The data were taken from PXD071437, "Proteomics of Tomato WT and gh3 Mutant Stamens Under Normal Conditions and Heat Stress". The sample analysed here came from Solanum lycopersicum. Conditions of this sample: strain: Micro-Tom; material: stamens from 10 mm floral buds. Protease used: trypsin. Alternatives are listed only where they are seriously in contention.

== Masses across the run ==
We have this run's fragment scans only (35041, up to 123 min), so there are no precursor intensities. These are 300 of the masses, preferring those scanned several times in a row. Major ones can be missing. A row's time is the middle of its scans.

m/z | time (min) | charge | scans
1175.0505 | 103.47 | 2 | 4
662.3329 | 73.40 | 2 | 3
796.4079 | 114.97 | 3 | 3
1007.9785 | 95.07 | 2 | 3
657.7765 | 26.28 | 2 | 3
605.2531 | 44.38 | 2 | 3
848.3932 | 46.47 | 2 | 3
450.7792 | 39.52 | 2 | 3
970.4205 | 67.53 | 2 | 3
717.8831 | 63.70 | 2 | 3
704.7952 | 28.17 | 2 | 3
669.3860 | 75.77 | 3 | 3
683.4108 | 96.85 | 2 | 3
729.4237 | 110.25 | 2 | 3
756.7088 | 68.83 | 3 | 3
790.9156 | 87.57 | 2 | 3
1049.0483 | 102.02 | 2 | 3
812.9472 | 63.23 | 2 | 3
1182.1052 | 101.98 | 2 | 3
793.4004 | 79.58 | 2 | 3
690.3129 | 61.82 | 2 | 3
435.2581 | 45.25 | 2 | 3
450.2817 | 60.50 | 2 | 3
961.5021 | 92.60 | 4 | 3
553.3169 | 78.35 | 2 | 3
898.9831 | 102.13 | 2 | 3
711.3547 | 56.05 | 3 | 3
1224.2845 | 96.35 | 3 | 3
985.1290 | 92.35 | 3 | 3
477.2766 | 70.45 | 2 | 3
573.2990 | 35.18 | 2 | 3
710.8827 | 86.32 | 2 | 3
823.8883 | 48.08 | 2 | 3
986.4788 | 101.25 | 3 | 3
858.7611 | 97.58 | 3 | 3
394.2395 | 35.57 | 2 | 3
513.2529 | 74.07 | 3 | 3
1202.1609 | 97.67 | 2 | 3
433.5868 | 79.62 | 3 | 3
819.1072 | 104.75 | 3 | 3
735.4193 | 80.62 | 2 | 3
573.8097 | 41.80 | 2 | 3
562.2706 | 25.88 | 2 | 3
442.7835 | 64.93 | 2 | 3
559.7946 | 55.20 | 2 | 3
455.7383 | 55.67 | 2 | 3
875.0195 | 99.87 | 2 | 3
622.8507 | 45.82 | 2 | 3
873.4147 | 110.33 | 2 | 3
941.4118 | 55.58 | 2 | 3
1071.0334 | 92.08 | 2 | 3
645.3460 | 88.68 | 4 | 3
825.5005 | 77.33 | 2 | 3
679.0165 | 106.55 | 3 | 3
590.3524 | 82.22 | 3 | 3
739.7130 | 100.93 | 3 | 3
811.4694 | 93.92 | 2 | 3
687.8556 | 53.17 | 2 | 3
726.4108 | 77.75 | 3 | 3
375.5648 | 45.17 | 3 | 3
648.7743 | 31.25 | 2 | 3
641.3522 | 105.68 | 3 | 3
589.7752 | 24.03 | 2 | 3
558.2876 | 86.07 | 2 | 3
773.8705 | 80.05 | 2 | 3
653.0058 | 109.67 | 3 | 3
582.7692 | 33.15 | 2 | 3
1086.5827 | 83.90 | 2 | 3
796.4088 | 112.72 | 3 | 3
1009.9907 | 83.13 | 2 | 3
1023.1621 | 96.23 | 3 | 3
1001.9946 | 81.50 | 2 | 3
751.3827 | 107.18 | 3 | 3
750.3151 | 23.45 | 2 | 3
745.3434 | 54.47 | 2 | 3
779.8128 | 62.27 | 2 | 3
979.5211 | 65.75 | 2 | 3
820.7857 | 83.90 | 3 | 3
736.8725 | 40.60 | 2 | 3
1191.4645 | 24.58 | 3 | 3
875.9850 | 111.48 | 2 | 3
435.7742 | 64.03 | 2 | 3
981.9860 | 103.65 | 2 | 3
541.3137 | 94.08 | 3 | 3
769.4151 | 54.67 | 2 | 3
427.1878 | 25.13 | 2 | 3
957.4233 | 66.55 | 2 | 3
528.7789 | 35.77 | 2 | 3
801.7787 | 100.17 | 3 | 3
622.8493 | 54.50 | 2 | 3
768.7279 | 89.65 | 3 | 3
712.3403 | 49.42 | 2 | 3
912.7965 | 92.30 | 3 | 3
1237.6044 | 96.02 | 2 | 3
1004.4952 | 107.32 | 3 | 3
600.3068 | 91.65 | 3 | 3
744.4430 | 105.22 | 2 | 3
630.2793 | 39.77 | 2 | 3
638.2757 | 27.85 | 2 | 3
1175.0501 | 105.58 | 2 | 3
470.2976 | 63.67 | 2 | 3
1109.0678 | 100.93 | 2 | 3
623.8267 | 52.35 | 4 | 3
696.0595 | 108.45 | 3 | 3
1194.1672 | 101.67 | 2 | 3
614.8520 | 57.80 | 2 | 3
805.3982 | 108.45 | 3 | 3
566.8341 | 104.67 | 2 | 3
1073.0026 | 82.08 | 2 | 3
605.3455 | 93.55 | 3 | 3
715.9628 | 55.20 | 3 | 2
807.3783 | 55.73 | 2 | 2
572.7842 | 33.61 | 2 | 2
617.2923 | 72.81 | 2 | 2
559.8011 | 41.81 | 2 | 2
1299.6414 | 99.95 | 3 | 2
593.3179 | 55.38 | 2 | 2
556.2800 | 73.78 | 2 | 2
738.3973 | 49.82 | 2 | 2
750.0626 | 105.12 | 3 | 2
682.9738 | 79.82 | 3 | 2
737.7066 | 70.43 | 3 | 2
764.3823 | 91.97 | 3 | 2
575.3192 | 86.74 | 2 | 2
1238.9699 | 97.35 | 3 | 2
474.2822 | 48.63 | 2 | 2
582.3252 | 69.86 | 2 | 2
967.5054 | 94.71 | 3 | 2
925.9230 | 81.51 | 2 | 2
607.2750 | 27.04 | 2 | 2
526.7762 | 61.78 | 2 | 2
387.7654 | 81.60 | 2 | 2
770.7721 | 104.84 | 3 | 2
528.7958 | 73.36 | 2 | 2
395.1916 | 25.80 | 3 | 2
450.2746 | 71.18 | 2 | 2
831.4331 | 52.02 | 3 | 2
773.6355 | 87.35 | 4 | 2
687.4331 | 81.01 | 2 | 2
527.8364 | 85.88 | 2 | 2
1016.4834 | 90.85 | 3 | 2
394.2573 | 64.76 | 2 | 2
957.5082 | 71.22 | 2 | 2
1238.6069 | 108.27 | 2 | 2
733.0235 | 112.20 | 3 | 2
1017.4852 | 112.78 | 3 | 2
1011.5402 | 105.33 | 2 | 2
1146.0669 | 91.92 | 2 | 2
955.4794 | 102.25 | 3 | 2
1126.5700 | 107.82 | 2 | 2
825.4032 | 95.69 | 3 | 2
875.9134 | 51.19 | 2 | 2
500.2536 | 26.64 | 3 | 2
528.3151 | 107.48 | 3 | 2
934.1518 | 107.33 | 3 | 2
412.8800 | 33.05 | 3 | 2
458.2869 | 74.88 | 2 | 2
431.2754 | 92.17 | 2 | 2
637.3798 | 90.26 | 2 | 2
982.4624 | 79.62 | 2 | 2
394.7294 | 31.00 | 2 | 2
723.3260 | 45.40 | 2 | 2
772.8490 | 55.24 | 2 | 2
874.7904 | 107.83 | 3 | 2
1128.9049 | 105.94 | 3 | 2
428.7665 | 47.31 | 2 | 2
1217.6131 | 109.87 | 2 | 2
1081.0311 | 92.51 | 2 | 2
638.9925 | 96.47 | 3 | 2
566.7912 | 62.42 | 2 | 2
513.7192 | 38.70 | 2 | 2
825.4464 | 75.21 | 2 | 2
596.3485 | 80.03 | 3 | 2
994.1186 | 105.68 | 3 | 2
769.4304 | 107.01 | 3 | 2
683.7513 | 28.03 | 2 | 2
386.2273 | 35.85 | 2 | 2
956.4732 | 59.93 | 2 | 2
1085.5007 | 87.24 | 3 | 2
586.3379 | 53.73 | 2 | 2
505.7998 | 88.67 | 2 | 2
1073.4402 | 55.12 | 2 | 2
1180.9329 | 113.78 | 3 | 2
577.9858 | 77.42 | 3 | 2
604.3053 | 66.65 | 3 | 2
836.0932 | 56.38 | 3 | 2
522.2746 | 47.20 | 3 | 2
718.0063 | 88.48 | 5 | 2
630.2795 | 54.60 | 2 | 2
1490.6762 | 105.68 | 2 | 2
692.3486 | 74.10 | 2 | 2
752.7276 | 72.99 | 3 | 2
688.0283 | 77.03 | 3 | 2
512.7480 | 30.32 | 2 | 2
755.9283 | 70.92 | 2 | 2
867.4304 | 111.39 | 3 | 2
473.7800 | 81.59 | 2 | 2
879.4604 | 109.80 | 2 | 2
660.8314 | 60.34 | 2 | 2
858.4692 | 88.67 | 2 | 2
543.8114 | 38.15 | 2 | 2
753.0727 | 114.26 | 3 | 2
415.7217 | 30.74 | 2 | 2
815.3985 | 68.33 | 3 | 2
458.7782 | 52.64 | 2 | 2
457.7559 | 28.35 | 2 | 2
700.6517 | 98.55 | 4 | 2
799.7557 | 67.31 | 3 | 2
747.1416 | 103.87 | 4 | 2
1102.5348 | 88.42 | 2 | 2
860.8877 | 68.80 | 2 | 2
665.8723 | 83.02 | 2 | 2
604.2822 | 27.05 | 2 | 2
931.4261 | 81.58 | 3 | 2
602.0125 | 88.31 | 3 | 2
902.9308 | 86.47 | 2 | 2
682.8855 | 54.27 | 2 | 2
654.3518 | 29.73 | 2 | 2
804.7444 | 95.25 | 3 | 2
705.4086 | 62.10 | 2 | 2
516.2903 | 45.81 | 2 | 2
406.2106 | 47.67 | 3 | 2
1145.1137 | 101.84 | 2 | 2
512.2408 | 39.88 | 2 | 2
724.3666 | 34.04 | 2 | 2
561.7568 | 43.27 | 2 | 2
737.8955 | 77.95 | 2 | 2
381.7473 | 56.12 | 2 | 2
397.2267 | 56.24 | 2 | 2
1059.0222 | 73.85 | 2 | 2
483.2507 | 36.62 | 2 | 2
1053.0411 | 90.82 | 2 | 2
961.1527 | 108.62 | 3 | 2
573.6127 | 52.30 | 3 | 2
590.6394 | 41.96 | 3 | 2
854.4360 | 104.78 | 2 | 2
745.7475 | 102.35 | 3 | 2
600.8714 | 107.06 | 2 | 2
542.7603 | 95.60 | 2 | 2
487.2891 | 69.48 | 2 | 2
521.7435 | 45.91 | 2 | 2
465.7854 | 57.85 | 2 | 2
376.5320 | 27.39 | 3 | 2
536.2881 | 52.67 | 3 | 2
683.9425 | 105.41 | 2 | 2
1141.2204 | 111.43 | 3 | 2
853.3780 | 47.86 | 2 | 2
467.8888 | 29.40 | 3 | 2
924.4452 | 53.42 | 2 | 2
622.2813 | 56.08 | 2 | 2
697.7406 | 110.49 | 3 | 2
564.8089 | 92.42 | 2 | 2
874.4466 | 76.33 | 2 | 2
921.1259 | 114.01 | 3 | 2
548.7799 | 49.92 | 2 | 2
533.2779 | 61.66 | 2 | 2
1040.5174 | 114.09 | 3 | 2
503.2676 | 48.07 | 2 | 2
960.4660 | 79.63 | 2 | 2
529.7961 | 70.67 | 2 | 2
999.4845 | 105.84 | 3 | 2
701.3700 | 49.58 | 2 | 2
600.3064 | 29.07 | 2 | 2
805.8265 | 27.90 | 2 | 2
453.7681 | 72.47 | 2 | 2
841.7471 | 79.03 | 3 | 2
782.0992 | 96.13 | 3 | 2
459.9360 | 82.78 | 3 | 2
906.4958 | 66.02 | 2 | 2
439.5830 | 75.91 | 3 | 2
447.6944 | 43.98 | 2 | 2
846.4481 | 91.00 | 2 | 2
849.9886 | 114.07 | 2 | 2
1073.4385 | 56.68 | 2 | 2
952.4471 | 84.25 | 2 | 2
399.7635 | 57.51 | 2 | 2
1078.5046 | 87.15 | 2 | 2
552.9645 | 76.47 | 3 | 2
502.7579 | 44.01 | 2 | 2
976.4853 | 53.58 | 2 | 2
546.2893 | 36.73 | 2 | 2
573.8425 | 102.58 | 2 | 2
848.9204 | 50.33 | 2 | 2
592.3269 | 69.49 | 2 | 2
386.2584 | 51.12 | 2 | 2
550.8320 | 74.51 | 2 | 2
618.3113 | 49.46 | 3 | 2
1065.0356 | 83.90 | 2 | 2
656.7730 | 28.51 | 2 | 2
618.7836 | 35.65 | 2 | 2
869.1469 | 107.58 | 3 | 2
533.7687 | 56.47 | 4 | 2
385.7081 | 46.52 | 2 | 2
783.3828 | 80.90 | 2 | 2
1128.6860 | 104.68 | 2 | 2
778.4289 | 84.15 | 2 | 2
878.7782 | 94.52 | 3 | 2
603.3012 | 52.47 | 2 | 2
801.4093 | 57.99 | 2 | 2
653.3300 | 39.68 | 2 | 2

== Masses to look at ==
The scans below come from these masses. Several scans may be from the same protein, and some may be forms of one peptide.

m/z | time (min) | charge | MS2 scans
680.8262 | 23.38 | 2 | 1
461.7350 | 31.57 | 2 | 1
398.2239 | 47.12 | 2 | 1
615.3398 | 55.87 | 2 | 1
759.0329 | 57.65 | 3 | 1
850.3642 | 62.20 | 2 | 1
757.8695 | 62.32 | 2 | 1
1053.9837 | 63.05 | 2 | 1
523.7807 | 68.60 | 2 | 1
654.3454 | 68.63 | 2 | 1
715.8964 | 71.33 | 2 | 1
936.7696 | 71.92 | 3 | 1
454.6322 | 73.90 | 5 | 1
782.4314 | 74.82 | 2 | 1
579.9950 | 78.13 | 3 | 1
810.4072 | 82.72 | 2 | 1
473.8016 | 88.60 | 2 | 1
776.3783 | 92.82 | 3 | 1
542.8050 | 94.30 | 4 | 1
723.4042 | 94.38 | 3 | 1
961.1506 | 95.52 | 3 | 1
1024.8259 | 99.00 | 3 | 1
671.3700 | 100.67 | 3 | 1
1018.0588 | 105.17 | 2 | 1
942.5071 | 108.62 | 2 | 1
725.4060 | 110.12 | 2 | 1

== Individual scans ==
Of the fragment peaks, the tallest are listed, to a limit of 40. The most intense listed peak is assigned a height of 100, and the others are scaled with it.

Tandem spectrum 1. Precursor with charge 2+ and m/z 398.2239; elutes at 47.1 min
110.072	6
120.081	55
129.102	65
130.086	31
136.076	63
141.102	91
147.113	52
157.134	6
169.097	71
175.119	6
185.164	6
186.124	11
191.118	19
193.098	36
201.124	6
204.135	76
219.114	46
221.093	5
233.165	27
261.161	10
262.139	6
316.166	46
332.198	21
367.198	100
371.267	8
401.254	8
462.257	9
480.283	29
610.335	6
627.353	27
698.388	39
Leading candidate: PAFIYGK 99%
From: NAD(P)-binding domain-containing protein (LOC101260462, A0A3Q7HTP1)
Explained peaks:
110.072	6	none
120.081	55	Imm-F
129.102	65	y1-H2O
130.086	31	y1-NH3
136.076	63	Imm-Y
141.102	91	a2
147.113	52	y1
157.134	6	none
169.097	71	b2
175.119	6	none
185.164	6	none
186.124	11	y2-H2O
191.118	19	internal AF-CO
193.098	36	internal YG-CO
201.124	6	none
204.135	76	y2
219.114	46	internal AF
221.093	5	internal YG
233.165	27	internal FI-CO
261.161	10	internal FI
262.139	6	none
316.166	46	b3
332.198	21	internal AFI
367.198	100	y3
371.267	8	none
401.254	8	none
462.257	9	none
480.283	29	y4
610.335	6	none
627.353	27	y5
698.388	39	y6

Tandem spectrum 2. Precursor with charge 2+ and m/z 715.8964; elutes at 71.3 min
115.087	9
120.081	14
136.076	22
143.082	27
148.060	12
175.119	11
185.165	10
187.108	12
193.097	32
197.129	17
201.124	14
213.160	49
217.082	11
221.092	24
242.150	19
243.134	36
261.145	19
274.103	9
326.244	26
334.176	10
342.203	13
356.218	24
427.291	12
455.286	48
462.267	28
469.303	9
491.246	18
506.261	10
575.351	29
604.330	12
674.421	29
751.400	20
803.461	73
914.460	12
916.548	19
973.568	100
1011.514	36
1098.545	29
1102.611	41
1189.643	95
Leading candidate: AAVSEGIEVISLSR 99%
From: NAD(P)-binding domain-containing protein (LOC101260462, A0A3Q7HTP1)
Explained peaks:
115.087	9	a2
120.081	14	none
136.076	22	none
143.082	27	b2
148.060	12	none
175.119	11	y1
185.165	10	internal VI-CO
187.108	12	internal VS
193.097	32	none
197.129	17	none
201.124	14	internal IS
213.160	49	internal VI
217.082	11	internal SE
221.092	24	none
242.150	19	b3
243.134	36	internal IE
261.145	19	none
274.103	9	internal SEG
326.244	26	none
334.176	10	none
342.203	13	internal IEV
356.218	24	none
427.291	12	none
455.286	48	internal IEVI
462.267	28	y4
469.303	9	none
491.246	18	none
506.261	10	none
575.351	29	y5
604.330	12	none
674.421	29	y6
751.400	20	none
803.461	73	y7
914.460	12	none
916.548	19	y8
973.568	100	y9
1011.514	36	none
1098.545	29	none
1102.611	41	y10
1189.643	95	y11
Apparently also in the isolation window: GYISPYFITNEK, charge 2, m/z 716.36; its peaks: b2 at 221.092 | b3 at 334.176 | y4 at 491.246 | y5 at 604.330 | y6 at 751.400 | y7 at 914.460 | y8 at 1011.514 | y9 at 1098.545

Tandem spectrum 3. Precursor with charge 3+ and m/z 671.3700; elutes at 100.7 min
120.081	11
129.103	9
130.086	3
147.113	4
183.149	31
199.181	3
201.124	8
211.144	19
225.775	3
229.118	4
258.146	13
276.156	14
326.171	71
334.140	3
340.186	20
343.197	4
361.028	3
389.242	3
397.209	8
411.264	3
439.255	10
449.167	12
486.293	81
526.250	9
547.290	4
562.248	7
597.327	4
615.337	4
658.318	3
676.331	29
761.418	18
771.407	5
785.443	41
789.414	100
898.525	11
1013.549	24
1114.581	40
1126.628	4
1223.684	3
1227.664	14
Leading candidate: KVDGFEIPLDLIGEPLEK 99%
From: NAD(P)-binding domain-containing protein (LOC101260462, A0A3Q7HTP1)
Explained peaks:
120.081	11	Imm-F
129.103	9	y1-H2O
130.086	3	y1-NH3
147.113	4	y1
183.149	31	none
199.181	3	none
201.124	8	internal LD-CO
211.144	19	b2-NH3
225.775	3	none
229.118	4	internal LD
258.146	13	y2-H2O
276.156	14	y2
326.171	71	b3-NH3
334.140	3	internal GFE
340.186	20	internal EIP
343.197	4	b3
361.028	3	none
389.242	3	y3
397.209	8	internal IGEP
411.264	3	none
439.255	10	internal IPLD
449.167	12	internal DGFE
486.293	81	y4
526.250	9	none
547.290	4	b5
562.248	7	none
597.327	4	y5-H2O
615.337	4	y5
658.318	3	b6-H2O
676.331	29	b6
761.418	18	a7
771.407	5	b7-H2O
785.443	41	y7
789.414	100	b7
898.525	11	y8
1013.549	24	y9
1114.581	40	b10
1126.628	4	y10
1223.684	3	y11
1227.664	14	b11

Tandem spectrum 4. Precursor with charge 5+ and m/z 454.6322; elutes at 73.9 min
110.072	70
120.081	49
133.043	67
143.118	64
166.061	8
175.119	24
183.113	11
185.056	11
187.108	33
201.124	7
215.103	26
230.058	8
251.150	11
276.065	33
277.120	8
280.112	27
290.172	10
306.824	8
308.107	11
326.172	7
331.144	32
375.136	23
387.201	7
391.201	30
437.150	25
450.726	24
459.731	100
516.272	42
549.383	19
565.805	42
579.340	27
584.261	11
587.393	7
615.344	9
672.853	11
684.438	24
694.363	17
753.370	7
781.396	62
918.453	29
Leading candidate: no peptide assigned

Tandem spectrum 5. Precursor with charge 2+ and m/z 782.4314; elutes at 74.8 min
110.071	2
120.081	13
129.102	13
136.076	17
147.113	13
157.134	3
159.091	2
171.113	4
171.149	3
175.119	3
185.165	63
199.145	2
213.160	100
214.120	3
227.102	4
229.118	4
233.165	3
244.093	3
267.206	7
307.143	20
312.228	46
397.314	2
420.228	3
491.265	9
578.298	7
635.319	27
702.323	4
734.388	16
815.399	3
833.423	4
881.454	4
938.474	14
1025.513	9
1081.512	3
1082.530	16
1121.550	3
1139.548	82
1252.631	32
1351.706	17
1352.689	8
Leading candidate: IVVIGGSGFVGSAIC(cam)K 99%
From: NAD(P)-binding domain-containing protein (LOC101260462, A0A3Q7HTP1)
Explained peaks:
110.071	2	none
120.081	13	Imm-F
129.102	13	y1-H2O
136.076	17	none
147.113	13	y1
157.134	3	none
159.091	2	none
171.113	4	internal IG
171.149	3	internal VV-CO
175.119	3	none
185.165	63	a2
199.145	2	internal VV
213.160	100	b2
214.120	3	none
227.102	4	none
229.118	4	none
233.165	3	none
244.093	3	none
267.206	7	none
307.143	20	y2
312.228	46	b3
397.314	2	none
420.228	3	y3
491.265	9	y4
578.298	7	y5
635.319	27	y6
702.323	4	none
734.388	16	y7
815.399	3	none
833.423	4	none
881.454	4	y8
938.474	14	y9
1025.513	9	y10
1081.512	3	none
1082.530	16	y11
1121.550	3	y12-H2O
1139.548	82	y12
1252.631	32	y13
1351.706	17	y14
1352.689	8	none

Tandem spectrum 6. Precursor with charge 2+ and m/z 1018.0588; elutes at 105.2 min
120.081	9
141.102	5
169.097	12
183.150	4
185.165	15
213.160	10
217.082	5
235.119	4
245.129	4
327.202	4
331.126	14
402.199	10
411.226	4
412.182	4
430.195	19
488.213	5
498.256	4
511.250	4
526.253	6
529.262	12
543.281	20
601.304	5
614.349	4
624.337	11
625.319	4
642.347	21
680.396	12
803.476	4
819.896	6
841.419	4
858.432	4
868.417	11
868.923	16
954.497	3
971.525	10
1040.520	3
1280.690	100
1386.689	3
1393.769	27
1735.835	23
Leading candidate: VISENVIPFNEIGSLIYK 90%
From: Eukaryotic translation initiation factor 4G (LOC101248714, A0A3Q7EJS6)
Explained peaks:
120.081	9	Imm-F
141.102	5	none
169.097	12	none
183.150	4	none
185.165	15	a2
213.160	10	b2
217.082	5	internal SE
235.119	4	none
245.129	4	internal PF
327.202	4	internal NVI
331.126	14	internal SEN
402.199	10	none
411.226	4	b4-H2O
412.182	4	none
430.195	19	internal SENV
488.213	5	internal PFNE
498.256	4	none
511.250	4	none
526.253	6	b5-NH3
529.262	12	none
543.281	20	b5
601.304	5	none
614.349	4	a6
624.337	11	b6-H2O
625.319	4	b6-NH3
642.347	21	b6
680.396	12	y6
803.476	4	none
819.896	6	none
841.419	4	none
858.432	4	none
868.417	11	none
868.923	16	none
954.497	3	none
971.525	10	none
1040.520	3	none
1280.690	100	y11
1386.689	3	none
1393.769	27	y12
1735.835	23	none

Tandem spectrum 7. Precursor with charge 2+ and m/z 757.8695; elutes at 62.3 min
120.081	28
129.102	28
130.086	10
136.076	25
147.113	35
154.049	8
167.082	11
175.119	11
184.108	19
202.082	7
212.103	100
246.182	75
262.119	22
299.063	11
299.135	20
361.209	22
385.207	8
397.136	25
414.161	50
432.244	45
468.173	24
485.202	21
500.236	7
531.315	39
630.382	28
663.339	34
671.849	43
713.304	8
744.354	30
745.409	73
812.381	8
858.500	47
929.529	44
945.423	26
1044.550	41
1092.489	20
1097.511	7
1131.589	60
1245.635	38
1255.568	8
Leading candidate: GDPNSDAIDVVADVK 99%
From: NAD(P)-binding domain-containing protein (LOC101260462, A0A3Q7HTP1)
Explained peaks:
120.081	28	none
129.102	28	y1-H2O
130.086	10	y1-NH3
136.076	25	none
147.113	35	y1
154.049	8	none
167.082	11	none
175.119	11	none
184.108	19	internal PN-CO
202.082	7	internal NS
212.103	100	internal PN
246.182	75	y2
262.119	22	none
299.063	11	none
299.135	20	internal PNS
361.209	22	y3
385.207	8	internal DVVA
397.136	25	none
414.161	50	internal DPNS
432.244	45	y4
468.173	24	none
485.202	21	internal PNSDA
500.236	7	none
531.315	39	y5
630.382	28	y6
663.339	34	y13-NH3^2
671.849	43	y13^2
713.304	8	none
744.354	30	none
745.409	73	y7
812.381	8	none
858.500	47	y8
929.529	44	y9
945.423	26	none
1044.550	41	y10
1092.489	20	none
1097.511	7	none
1131.589	60	y11
1245.635	38	y12
1255.568	8	none

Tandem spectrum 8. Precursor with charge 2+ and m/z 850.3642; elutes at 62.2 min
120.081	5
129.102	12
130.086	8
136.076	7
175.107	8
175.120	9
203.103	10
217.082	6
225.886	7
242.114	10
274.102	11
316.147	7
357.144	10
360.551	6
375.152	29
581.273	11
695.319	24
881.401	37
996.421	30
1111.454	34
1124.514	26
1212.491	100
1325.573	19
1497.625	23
Leading candidate: TTGDITDDWNSMTSR 99%
From: Alpha-galactosidase (LeaGal, Q9SP05)
Explained peaks:
120.081	5	none
129.102	12	none
130.086	8	none
136.076	7	none
175.107	8	a2
175.120	9	y1
203.103	10	b2
217.082	6	internal TD
225.886	7	none
242.114	10	b3-H2O
274.102	11	internal TGD
316.147	7	none
357.144	10	b4-H2O
360.551	6	none
375.152	29	b4
581.273	11	y5
695.319	24	y6
881.401	37	y7
996.421	30	y8
1111.454	34	y9
1124.514	26	none
1212.491	100	y10
1325.573	19	y11
1497.625	23	y13

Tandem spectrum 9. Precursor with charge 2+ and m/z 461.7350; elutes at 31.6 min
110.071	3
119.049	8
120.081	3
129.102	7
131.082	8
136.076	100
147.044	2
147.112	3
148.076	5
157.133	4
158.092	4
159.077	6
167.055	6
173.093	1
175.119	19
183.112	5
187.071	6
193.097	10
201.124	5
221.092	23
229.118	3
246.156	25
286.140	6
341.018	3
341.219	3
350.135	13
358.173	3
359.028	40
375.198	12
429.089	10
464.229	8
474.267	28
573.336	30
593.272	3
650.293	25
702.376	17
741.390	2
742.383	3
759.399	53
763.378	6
Leading candidate: YGEVVEAR 99%
From: RRM domain-containing protein (LOC101254436, A0A3Q7JFQ6)
Explained peaks:
110.071	3	none
119.049	8	none
120.081	3	none
129.102	7	none
131.082	8	none
136.076	100	Imm-Y
147.044	2	none
147.112	3	none
148.076	5	none
157.133	4	none
158.092	4	y1-NH3
159.077	6	internal GE-CO
167.055	6	none
173.093	1	none
175.119	19	y1
183.112	5	none
187.071	6	internal GE
193.097	10	a2
201.124	5	internal EV-CO
221.092	23	b2
229.118	3	internal EV
246.156	25	y2
286.140	6	internal GEV
341.018	3	none
341.219	3	none
350.135	13	b3
358.173	3	y3-NH3
359.028	40	none
375.198	12	y3
429.089	10	none
464.229	8	none
474.267	28	y4
573.336	30	y5
593.272	3	none
650.293	25	none
702.376	17	y6
741.390	2	y7-H2O
742.383	3	none
759.399	53	y7
763.378	6	none

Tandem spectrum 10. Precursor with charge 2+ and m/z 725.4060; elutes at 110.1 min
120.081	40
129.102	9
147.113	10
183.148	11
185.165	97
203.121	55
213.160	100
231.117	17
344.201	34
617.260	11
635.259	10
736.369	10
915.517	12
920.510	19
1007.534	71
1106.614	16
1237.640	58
Leading candidate: IVMVSGFLDDILK 90%
From: K Homology domain-containing protein (LOC101260890, A0A3Q7IQ49)
Explained peaks:
120.081	40	Imm-F
129.102	9	y1-H2O
147.113	10	y1
183.148	11	none
185.165	97	a2
203.121	55	internal VM-CO
213.160	100	b2
231.117	17	internal VM
344.201	34	b3
617.260	11	none
635.259	10	none
736.369	10	none
915.517	12	none
920.510	19	y8
1007.534	71	y9
1106.614	16	y10
1237.640	58	y11

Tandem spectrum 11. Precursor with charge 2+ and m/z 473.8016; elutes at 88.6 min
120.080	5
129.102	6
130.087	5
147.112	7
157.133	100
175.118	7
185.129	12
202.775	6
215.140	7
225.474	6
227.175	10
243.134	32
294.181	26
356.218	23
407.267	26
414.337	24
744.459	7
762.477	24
Leading candidate: AIELILFK 99%
From: K Homology domain-containing protein (LOC101260890, A0A3Q7IQ49)
Explained peaks:
120.080	5	Imm-F
129.102	6	y1-H2O
130.087	5	y1-NH3
147.112	7	y1
157.133	100	a2
175.118	7	none
185.129	12	b2
202.775	6	none
215.140	7	internal IE-CO
225.474	6	none
227.175	10	internal LI
243.134	32	internal IE
294.181	26	y2
356.218	23	internal IEL
407.267	26	y3
414.337	24	none
744.459	7	none
762.477	24	y6

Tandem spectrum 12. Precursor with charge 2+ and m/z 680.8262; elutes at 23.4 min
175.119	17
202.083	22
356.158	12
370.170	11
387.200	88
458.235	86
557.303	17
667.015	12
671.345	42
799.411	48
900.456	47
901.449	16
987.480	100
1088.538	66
Leading candidate: SGGATSTQNVAPDR 99%
From: Eukaryotic translation initiation factor 4G (LOC101248714, A0A3Q7EJS6)
Explained peaks:
175.119	17	y1
202.083	22	b3
356.158	12	b5-H2O
370.170	11	y3-NH3
387.200	88	y3
458.235	86	y4
557.303	17	y5
667.015	12	none
671.345	42	y6
799.411	48	y7
900.456	47	y8
901.449	16	none
987.480	100	y9
1088.538	66	y10

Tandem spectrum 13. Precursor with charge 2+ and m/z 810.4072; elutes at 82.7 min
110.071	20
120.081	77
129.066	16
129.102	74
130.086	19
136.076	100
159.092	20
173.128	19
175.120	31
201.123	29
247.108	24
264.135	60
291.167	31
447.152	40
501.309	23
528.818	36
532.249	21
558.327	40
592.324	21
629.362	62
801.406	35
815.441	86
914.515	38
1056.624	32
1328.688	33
Leading candidate: QYGDLEVWAGPLSGK 99%
From: Alpha-galactosidase (LeaGal, Q9SP05)
Explained peaks:
110.071	20	none
120.081	77	none
129.066	16	internal AG
129.102	74	y1-H2O
130.086	19	y1-NH3
136.076	100	Imm-Y
159.092	20	Imm-W
173.128	19	internal LS-CO
175.120	31	none
201.123	29	internal LS
247.108	24	none
264.135	60	a2
291.167	31	y3
447.152	40	b4-NH3
501.309	23	y5
528.818	36	none
532.249	21	none
558.327	40	y6
592.324	21	none
629.362	62	y7
801.406	35	prec-H2O^2
815.441	86	y8
914.515	38	y9
1056.624	32	none
1328.688	33	y13

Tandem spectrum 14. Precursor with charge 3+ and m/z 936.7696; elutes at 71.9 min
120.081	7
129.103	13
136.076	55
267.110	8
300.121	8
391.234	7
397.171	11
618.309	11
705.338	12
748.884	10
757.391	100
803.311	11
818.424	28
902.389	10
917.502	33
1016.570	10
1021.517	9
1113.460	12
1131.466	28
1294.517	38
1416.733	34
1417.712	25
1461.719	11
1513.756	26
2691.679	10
Leading candidate: EHMGFSNVNDYPPSDTVVLSEDNLK isolated at M+1 90%
From: PITH domain-containing protein (LOC101263466, A0A3Q7F6X3)
Explained peaks:
120.081	7	Imm-F
129.103	13	y1-H2O
136.076	55	Imm-Y
267.110	8	b2
300.121	8	internal PSD
391.234	7	none
397.171	11	internal PPSD
618.309	11	y5
705.338	12	y6
748.884	10	y14-NH3^2
757.391	100	y14^2
803.311	11	b7
818.424	28	y7
902.389	10	b8
917.502	33	y8
1016.570	10	y9
1021.517	9	none
1113.460	12	b10-H2O
1131.466	28	b10
1294.517	38	b11
1416.733	34	y13
1417.712	25	none
1461.719	11	none
1513.756	26	y14
2691.679	10	none

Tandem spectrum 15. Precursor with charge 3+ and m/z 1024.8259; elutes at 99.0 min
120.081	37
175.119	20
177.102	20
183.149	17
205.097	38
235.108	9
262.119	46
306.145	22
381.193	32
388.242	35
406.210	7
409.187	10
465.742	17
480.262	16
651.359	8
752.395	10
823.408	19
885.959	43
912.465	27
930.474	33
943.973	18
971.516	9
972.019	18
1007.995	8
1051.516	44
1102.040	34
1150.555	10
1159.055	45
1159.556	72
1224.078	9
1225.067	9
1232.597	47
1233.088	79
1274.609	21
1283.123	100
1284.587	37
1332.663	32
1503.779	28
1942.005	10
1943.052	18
Leading candidate: GFGFVTFNTSEDASAAIQALDGQELDGRR 90%
From: RRM domain-containing protein (LOC101254436, A0A3Q7JFQ6)
Explained peaks:
120.081	37	Imm-F
175.119	20	y1
177.102	20	a2
183.149	17	none
205.097	38	b2
235.108	9	none
262.119	46	b3
306.145	22	none
381.193	32	a4
388.242	35	y3
406.210	7	none
409.187	10	b4
465.742	17	y8^2
480.262	16	none
651.359	8	none
752.395	10	none
823.408	19	none
885.959	43	y17^2
912.465	27	y8-H2O
930.474	33	y8
943.973	18	none
971.516	9	none
972.019	18	none
1007.995	8	y19^2
1051.516	44	y20^2
1102.040	34	y21^2
1150.555	10	none
1159.055	45	y22^2
1159.556	72	y22^2 M+1
1224.078	9	y23-NH3^2
1225.067	9	none
1232.597	47	y23^2
1233.088	79	none
1274.609	21	y24-NH3^2
1283.123	100	y24^2
1284.587	37	none
1332.663	32	none
1503.779	28	none
1942.005	10	none
1943.052	18	none
Apparently also in the isolation window: YAAISQDNGLVPIVEPEILLDGDHPIER, charge 3, m/z 1025.20; its peaks: b2 at 235.108 | b3 at 306.145 | y5 at 651.359 | y7 at 823.408 | y13 at 1503.779

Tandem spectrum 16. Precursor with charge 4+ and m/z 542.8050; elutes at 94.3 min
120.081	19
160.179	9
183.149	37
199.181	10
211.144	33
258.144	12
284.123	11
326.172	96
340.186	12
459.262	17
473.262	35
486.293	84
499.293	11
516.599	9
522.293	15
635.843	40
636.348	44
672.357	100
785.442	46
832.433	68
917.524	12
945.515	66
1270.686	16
Compared with scan 3, this peptide measures about 156.10 Da heavier. Shared peaks include that scan's y4 and y7. Shifted by that mass: scan 3's b6 to 832.433 (b7 here), b7 to 945.515 (b8 here), b10 to 1270.686 (b11 here).
Leading candidate: RKVDGFEIPLDLIGEPLEK 90%
From: NAD(P)-binding domain-containing protein (LOC101260462, A0A3Q7HTP1)
Explained peaks:
120.081	19	Imm-F
160.179	9	none
183.149	37	internal IP-CO
199.181	10	none
211.144	33	internal IP
258.144	12	y2-H2O
284.123	11	internal GEP
326.172	96	internal PLD
340.186	12	internal EIP
459.262	17	none
473.262	35	b8^2
486.293	84	y4
499.293	11	none
516.599	9	none
522.293	15	none
635.843	40	b11^2
636.348	44	b11^2 M+1
672.357	100	y6
785.442	46	y7
832.433	68	b7
917.524	12	a8
945.515	66	b8
1270.686	16	b11

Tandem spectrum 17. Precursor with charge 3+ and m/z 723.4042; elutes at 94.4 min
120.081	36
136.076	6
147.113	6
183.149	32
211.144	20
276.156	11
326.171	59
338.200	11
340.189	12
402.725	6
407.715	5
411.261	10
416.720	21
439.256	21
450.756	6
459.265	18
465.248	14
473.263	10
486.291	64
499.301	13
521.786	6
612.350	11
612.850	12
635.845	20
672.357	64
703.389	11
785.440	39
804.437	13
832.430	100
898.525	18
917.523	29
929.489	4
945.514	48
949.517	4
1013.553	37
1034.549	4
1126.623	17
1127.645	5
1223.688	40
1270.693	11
Same neutral mass as scan 16, in a different charge state and at about the same time. Shared peaks include scan 16's b7, b8, b8^2, b11^2, y4, y6 and y7.
Leading candidate: RKVDGFEIPLDLIGEPLEK 99%
From: NAD(P)-binding domain-containing protein (LOC101260462, A0A3Q7HTP1)
Explained peaks:
120.081	36	Imm-F
136.076	6	none
147.113	6	y1
183.149	32	internal IP-CO
211.144	20	internal IP
276.156	11	y2
326.171	59	internal PLD
338.200	11	none
340.189	12	internal EIP
402.725	6	none
407.715	5	b7-H2O^2
411.261	10	none
416.720	21	b7^2
439.256	21	internal IPLD
450.756	6	none
459.265	18	none
465.248	14	none
473.263	10	b8^2
486.291	64	y4
499.301	13	b4
521.786	6	b9^2
612.350	11	y11^2
612.850	12	y11^2 M+1
635.845	20	b11^2
672.357	64	y6
703.389	11	b6
785.440	39	y7
804.437	13	a7
832.430	100	b7
898.525	18	y8
917.523	29	a8
929.489	4	none
945.514	48	b8
949.517	4	none
1013.553	37	y9
1034.549	4	none
1126.623	17	none
1127.645	5	none
1223.688	40	y11
1270.693	11	none

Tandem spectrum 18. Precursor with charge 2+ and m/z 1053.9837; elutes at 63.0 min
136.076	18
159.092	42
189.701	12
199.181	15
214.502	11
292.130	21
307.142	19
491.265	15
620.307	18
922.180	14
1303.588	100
Leading candidate: LLGDYQNPDEENVEALC(cam)K 60%
From: Eukaryotic translation initiation factor 4G (LOC101248714, A0A3Q7EJS6), if the peptide is right
Explained peaks:
136.076	18	Imm-Y
159.092	42	none
189.701	12	none
199.181	15	a2
214.502	11	none
292.130	21	internal YQ
307.142	19	y2
491.265	15	y4
620.307	18	y5
922.180	14	none
1303.588	100	y11

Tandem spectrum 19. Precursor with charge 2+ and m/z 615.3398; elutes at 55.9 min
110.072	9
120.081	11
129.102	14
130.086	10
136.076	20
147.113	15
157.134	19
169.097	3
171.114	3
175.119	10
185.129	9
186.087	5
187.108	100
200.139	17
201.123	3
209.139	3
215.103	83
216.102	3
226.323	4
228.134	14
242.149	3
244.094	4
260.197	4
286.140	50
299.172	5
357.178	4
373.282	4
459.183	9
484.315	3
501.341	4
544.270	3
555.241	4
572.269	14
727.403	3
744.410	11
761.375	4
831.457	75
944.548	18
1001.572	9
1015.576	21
Leading candidate: DVAISQDQLIK 99%
From: Eukaryotic translation initiation factor 4G (LOC101248714, A0A3Q7EJS6)
Explained peaks:
110.072	9	none
120.081	11	none
129.102	14	y1-H2O
130.086	10	y1-NH3
136.076	20	none
147.113	15	y1
157.134	19	internal AI-CO
169.097	3	none
171.114	3	internal VA
175.119	10	none
185.129	9	internal AI
186.087	5	none
187.108	100	a2
200.139	17	none
201.123	3	internal IS
209.139	3	none
215.103	83	b2
216.102	3	none
226.323	4	none
228.134	14	none
242.149	3	internal QL
244.094	4	internal QD
260.197	4	y2
286.140	50	b3
299.172	5	none
357.178	4	internal DQL
373.282	4	y3
459.183	9	internal SQDQ
484.315	3	y4-NH3
501.341	4	y4
544.270	3	none
555.241	4	none
572.269	14	none
727.403	3	y6-NH3
744.410	11	none
761.375	4	none
831.457	75	y7
944.548	18	y8
1001.572	9	none
1015.576	21	y9

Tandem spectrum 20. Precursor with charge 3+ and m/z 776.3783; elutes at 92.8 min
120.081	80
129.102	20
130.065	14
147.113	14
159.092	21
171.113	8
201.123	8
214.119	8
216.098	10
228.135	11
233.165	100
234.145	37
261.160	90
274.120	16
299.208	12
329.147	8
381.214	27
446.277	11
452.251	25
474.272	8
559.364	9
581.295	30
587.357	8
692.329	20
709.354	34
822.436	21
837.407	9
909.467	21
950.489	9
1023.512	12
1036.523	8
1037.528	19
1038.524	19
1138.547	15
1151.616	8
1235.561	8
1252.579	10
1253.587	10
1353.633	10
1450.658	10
Leading candidate: LFVGGISWNTNDNSLQEAFSK 99%
From: RRM domain-containing protein (LOC101254436, A0A3Q7JFQ6)
Explained peaks:
120.081	80	Imm-F
129.102	20	y1-H2O
130.065	14	none
147.113	14	y1
159.092	21	Imm-W
171.113	8	internal GI
201.123	8	internal IS
214.119	8	internal VGG
216.098	10	internal NT
228.135	11	internal GGI
233.165	100	a2
234.145	37	y2
261.160	90	b2
274.120	16	internal SW
299.208	12	none
329.147	8	internal QEA
381.214	27	y3
446.277	11	a5
452.251	25	y4
474.272	8	b5
559.364	9	a6
581.295	30	y5
587.357	8	b6
692.329	20	y6-NH3
709.354	34	y6
822.436	21	y7
837.407	9	none
909.467	21	y8
950.489	9	none
1023.512	12	y9
1036.523	8	none
1037.528	19	none
1038.524	19	none
1138.547	15	y10
1151.616	8	none
1235.561	8	y11-NH3
1252.579	10	y11
1253.587	10	y11 M+1
1353.633	10	y12
1450.658	10	y13-NH3

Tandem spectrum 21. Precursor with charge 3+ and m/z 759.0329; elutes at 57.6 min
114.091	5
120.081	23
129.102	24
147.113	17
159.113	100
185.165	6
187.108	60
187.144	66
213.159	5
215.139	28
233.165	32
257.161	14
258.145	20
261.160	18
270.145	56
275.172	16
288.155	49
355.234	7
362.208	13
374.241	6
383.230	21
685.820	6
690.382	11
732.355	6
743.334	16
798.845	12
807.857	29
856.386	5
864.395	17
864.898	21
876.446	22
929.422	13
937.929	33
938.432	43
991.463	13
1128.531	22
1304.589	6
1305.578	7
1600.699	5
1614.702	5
Leading candidate: SVTIFIEDNQHDGETTNVQK 99%
From: PITH domain-containing protein (LOC101263466, A0A3Q7F6X3)
Explained peaks:
114.091	5	none
120.081	23	Imm-F
129.102	24	y1-H2O
147.113	17	y1
159.113	100	a2
185.165	6	none
187.108	60	b2
187.144	66	internal TI-CO
213.159	5	none
215.139	28	internal TI
233.165	32	internal IF-CO
257.161	14	y2-H2O
258.145	20	y2-NH3
261.160	18	internal IF
270.145	56	b3-H2O
275.172	16	y2
288.155	49	b3
355.234	7	none
362.208	13	internal TIF
374.241	6	y3
383.230	21	b4-H2O
685.820	6	y12^2
690.382	11	y6
732.355	6	none
743.334	16	y13^2
798.845	12	y14-H2O^2
807.857	29	y14^2
856.386	5	none
864.395	17	y15^2
864.898	21	y15^2 M+1
876.446	22	y8
929.422	13	y16-NH3^2
937.929	33	y16^2
938.432	43	y16^2 M+1
991.463	13	y9
1128.531	22	y10
1304.589	6	none
1305.578	7	none
1600.699	5	none
1614.702	5	y14

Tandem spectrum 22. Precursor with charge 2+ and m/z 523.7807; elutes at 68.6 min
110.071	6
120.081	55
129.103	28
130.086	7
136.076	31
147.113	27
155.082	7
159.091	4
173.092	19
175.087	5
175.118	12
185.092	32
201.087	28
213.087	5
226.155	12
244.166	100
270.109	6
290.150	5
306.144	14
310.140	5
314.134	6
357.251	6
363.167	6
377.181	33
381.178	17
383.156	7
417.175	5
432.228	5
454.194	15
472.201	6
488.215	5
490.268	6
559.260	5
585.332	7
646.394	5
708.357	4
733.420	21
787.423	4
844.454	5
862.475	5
Leading candidate: (ac)-AAESAFAIPK 99%
From: PITH domain-containing protein (LOC101263466, A0A3Q7F6X3)
Explained peaks:
110.071	6	none
120.081	55	Imm-F
129.103	28	y1-H2O
130.086	7	y1-NH3
136.076	31	none
147.113	27	y1
155.082	7	none
159.091	4	none
173.092	19	internal AE-CO
175.087	5	none
175.118	12	none
185.092	32	b2
201.087	28	internal AE
213.087	5	none
226.155	12	y2-H2O
244.166	100	y2
270.109	6	none
290.150	5	internal AFA
306.144	14	internal SAF
310.140	5	none
314.134	6	b3
357.251	6	y3
363.167	6	none
377.181	33	internal SAFA
381.178	17	none
383.156	7	b4-H2O
417.175	5	none
432.228	5	none
454.194	15	b5-H2O
472.201	6	b5
488.215	5	none
490.268	6	none
559.260	5	none
585.332	7	none
646.394	5	y6
708.357	4	none
733.420	21	y7
787.423	4	none
844.454	5	y8-H2O
862.475	5	y8

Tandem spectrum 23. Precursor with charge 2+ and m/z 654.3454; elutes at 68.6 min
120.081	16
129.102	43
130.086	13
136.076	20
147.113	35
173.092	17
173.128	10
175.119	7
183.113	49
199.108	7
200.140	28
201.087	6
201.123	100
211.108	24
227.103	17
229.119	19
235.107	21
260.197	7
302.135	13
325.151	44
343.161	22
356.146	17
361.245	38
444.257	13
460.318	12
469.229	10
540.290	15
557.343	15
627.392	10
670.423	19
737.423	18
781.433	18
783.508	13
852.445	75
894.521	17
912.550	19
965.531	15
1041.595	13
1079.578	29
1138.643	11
Leading candidate: EVNIDNYVTLK 99%
From: Eukaryotic translation initiation factor 4G (LOC101248714, A0A3Q7EJS6)
Explained peaks:
120.081	16	none
129.102	43	y1-H2O
130.086	13	y1-NH3
136.076	20	Imm-Y
147.113	35	y1
173.092	17	none
173.128	10	none
175.119	7	none
183.113	49	none
199.108	7	none
200.140	28	none
201.087	6	none
201.123	100	a2
211.108	24	b2-H2O
227.103	17	none
229.119	19	b2
235.107	21	none
260.197	7	y2
302.135	13	none
325.151	44	b3-H2O
343.161	22	b3
356.146	17	none
361.245	38	y3
444.257	13	none
460.318	12	y4
469.229	10	none
540.290	15	y9^2
557.343	15	none
627.392	10	none
670.423	19	none
737.423	18	y6
781.433	18	none
783.508	13	none
852.445	75	y7
894.521	17	none
912.550	19	none
965.531	15	y8
1041.595	13	none
1079.578	29	y9
1138.643	11	none

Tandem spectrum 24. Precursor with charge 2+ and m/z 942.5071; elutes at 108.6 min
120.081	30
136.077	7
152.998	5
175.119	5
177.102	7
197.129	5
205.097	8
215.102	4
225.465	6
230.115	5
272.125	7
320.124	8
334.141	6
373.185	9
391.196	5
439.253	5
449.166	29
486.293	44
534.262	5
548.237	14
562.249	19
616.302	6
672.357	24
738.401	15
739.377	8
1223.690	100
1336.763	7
Against scan 3, this peptide measures about 128.09 Da lighter. Recurring here: that scan's y4 and y11. Moved by the same mass: scan 3's b3 to 215.102 (b2 here), b6 to 548.237 (b5 here).
Leading candidate: VDGFEIPLDLIGEPLEK 90%
From: NAD(P)-binding domain-containing protein (LOC101260462, A0A3Q7HTP1)
Explained peaks:
120.081	30	Imm-F
136.077	7	none
152.998	5	none
175.119	5	none
177.102	7	internal GF-CO
197.129	5	none
205.097	8	internal GF
215.102	4	b2
225.465	6	none
230.115	5	none
272.125	7	b3
320.124	8	internal DGF
334.141	6	internal GFE
373.185	9	none
391.196	5	none
439.253	5	internal IPLD
449.166	29	internal DGFE
486.293	44	y4
534.262	5	none
548.237	14	b5
562.249	19	none
616.302	6	none
672.357	24	y6
738.401	15	none
739.377	8	none
1223.690	100	y11
1336.763	7	y12

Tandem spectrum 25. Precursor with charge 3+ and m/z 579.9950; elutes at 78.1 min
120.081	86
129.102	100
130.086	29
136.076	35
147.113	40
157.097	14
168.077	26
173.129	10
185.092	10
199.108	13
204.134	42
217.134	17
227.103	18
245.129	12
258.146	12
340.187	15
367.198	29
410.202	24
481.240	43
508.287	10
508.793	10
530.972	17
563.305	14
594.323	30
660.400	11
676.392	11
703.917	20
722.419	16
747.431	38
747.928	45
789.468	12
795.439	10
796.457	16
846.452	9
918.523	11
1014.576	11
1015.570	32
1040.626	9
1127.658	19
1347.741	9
Against scan 1, this peptide measures about 942.53 Da heavier. The peaks in common include that scan's y1, y2 and y3.
Leading candidate: FPSSGVVLRPAFIYGK 90%
From: NAD(P)-binding domain-containing protein (LOC101260462, A0A3Q7HTP1)
Explained peaks:
120.081	86	Imm-F
129.102	100	y1-H2O
130.086	29	y1-NH3
136.076	35	Imm-Y
147.113	40	y1
157.097	14	none
168.077	26	none
173.129	10	none
185.092	10	none
199.108	13	none
204.134	42	y2
217.134	17	a2
227.103	18	none
245.129	12	b2
258.146	12	none
340.187	15	none
367.198	29	y3
410.202	24	none
481.240	43	none
508.287	10	none
508.793	10	none
530.972	17	y15^3
563.305	14	none
594.323	30	none
660.400	11	y12^2
676.392	11	none
703.917	20	y13^2
722.419	16	none
747.431	38	y14^2
747.928	45	y14^2 M+1
789.468	12	none
795.439	10	y7
796.457	16	none
846.452	9	none
918.523	11	none
1014.576	11	none
1015.570	32	none
1040.626	9	none
1127.658	19	none
1347.741	9	none

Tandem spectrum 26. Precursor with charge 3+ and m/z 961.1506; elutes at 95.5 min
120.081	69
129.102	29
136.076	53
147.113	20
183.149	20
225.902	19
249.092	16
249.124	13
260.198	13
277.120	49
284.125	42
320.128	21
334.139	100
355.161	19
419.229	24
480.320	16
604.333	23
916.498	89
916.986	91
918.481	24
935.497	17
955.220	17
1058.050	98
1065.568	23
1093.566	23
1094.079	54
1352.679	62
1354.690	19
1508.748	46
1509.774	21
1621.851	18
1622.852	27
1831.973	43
Leading candidate: no peptide assigned

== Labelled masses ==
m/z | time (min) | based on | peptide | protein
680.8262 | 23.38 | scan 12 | SGGATSTQNVAPDR | Eukaryotic translation initiation factor 4G (A0A3Q7EJS6)
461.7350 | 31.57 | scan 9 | YGEVVEAR | RRM domain-containing protein (A0A3Q7JFQ6)
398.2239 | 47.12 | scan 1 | PAFIYGK | NAD(P)-binding domain-containing protein (A0A3Q7HTP1)
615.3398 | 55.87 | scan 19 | DVAISQDQLIK | Eukaryotic translation initiation factor 4G (A0A3Q7EJS6)
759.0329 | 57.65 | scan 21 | SVTIFIEDNQHDGETTNVQK | PITH domain-containing protein (A0A3Q7F6X3)
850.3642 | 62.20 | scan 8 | TTGDITDDWNSMTSR | LeaGal
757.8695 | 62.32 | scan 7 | GDPNSDAIDVVADVK | NAD(P)-binding domain-containing protein (A0A3Q7HTP1)
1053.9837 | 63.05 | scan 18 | LLGDYQNPDEENVEALC(cam)K (uncertain) | Eukaryotic translation initiation factor 4G (A0A3Q7EJS6), if the peptide is right
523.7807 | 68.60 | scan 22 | (ac)-AAESAFAIPK | PITH domain-containing protein (A0A3Q7F6X3)
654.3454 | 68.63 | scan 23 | EVNIDNYVTLK | Eukaryotic translation initiation factor 4G (A0A3Q7EJS6)
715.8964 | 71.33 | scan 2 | AAVSEGIEVISLSR | NAD(P)-binding domain-containing protein (A0A3Q7HTP1)
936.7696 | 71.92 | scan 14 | EHMGFSNVNDYPPSDTVVLSEDNLK isolated at M+1 | PITH domain-containing protein (A0A3Q7F6X3)
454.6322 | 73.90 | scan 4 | no label | -
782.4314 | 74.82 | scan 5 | IVVIGGSGFVGSAIC(cam)K | NAD(P)-binding domain-containing protein (A0A3Q7HTP1)
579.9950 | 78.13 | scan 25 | FPSSGVVLRPAFIYGK | NAD(P)-binding domain-containing protein (A0A3Q7HTP1)
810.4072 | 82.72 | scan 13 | QYGDLEVWAGPLSGK | LeaGal
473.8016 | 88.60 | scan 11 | AIELILFK | K Homology domain-containing protein (A0A3Q7IQ49)
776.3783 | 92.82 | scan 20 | LFVGGISWNTNDNSLQEAFSK | RRM domain-containing protein (A0A3Q7JFQ6)
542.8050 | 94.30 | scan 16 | RKVDGFEIPLDLIGEPLEK | NAD(P)-binding domain-containing protein (A0A3Q7HTP1)
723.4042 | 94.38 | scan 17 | RKVDGFEIPLDLIGEPLEK | NAD(P)-binding domain-containing protein (A0A3Q7HTP1)
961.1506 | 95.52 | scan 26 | no label | -
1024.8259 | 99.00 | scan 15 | GFGFVTFNTSEDASAAIQALDGQELDGRR | RRM domain-containing protein (A0A3Q7JFQ6)
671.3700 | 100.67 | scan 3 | KVDGFEIPLDLIGEPLEK | NAD(P)-binding domain-containing protein (A0A3Q7HTP1)
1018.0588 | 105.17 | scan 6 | VISENVIPFNEIGSLIYK | Eukaryotic translation initiation factor 4G (A0A3Q7EJS6)
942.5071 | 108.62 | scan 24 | VDGFEIPLDLIGEPLEK | NAD(P)-binding domain-containing protein (A0A3Q7HTP1)
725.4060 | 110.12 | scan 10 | IVMVSGFLDDILK | K Homology domain-containing protein (A0A3Q7IQ49)

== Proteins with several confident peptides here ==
- Scans 1, 2, 3, 5, 7, 16, 17, 24 and 25: 8 peptides of NAD(P)-binding domain-containing protein (LOC101260462, A0A3Q7HTP1). These scans cover residues 60-74, 78-107 and 212-246 of its 308 residues.
- Scans 6, 12, 19 and 23: 4 peptides of Eukaryotic translation initiation factor 4G (LOC101248714, A0A3Q7EJS6). These scans cover residues 1189-1199, 1598-1611, 1685-1695 and 1725-1742 of its 1805 residues. Scan 18 may belong here too.
- Scans 8 and 13: 2 peptides of Alpha-galactosidase (LeaGal, Q9SP05). These scans cover residues 227-241 and 328-342 of its 409 residues.
- Scans 9, 15 and 20: 3 peptides of RRM domain-containing protein (LOC101254436, A0A3Q7JFQ6). These scans cover residues 42-70 and 82-110 of its 257 residues.
- Scans 10 and 11: 2 peptides of K Homology domain-containing protein (LOC101260890, A0A3Q7IQ49). These scans cover residues 90-102 and 189-196 of its 328 residues.
- Scans 14, 21 and 22: 3 peptides of PITH domain-containing protein (LOC101263466, A0A3Q7F6X3). These scans cover residues 2-11, 95-119 and 135-154 of its 176 residues.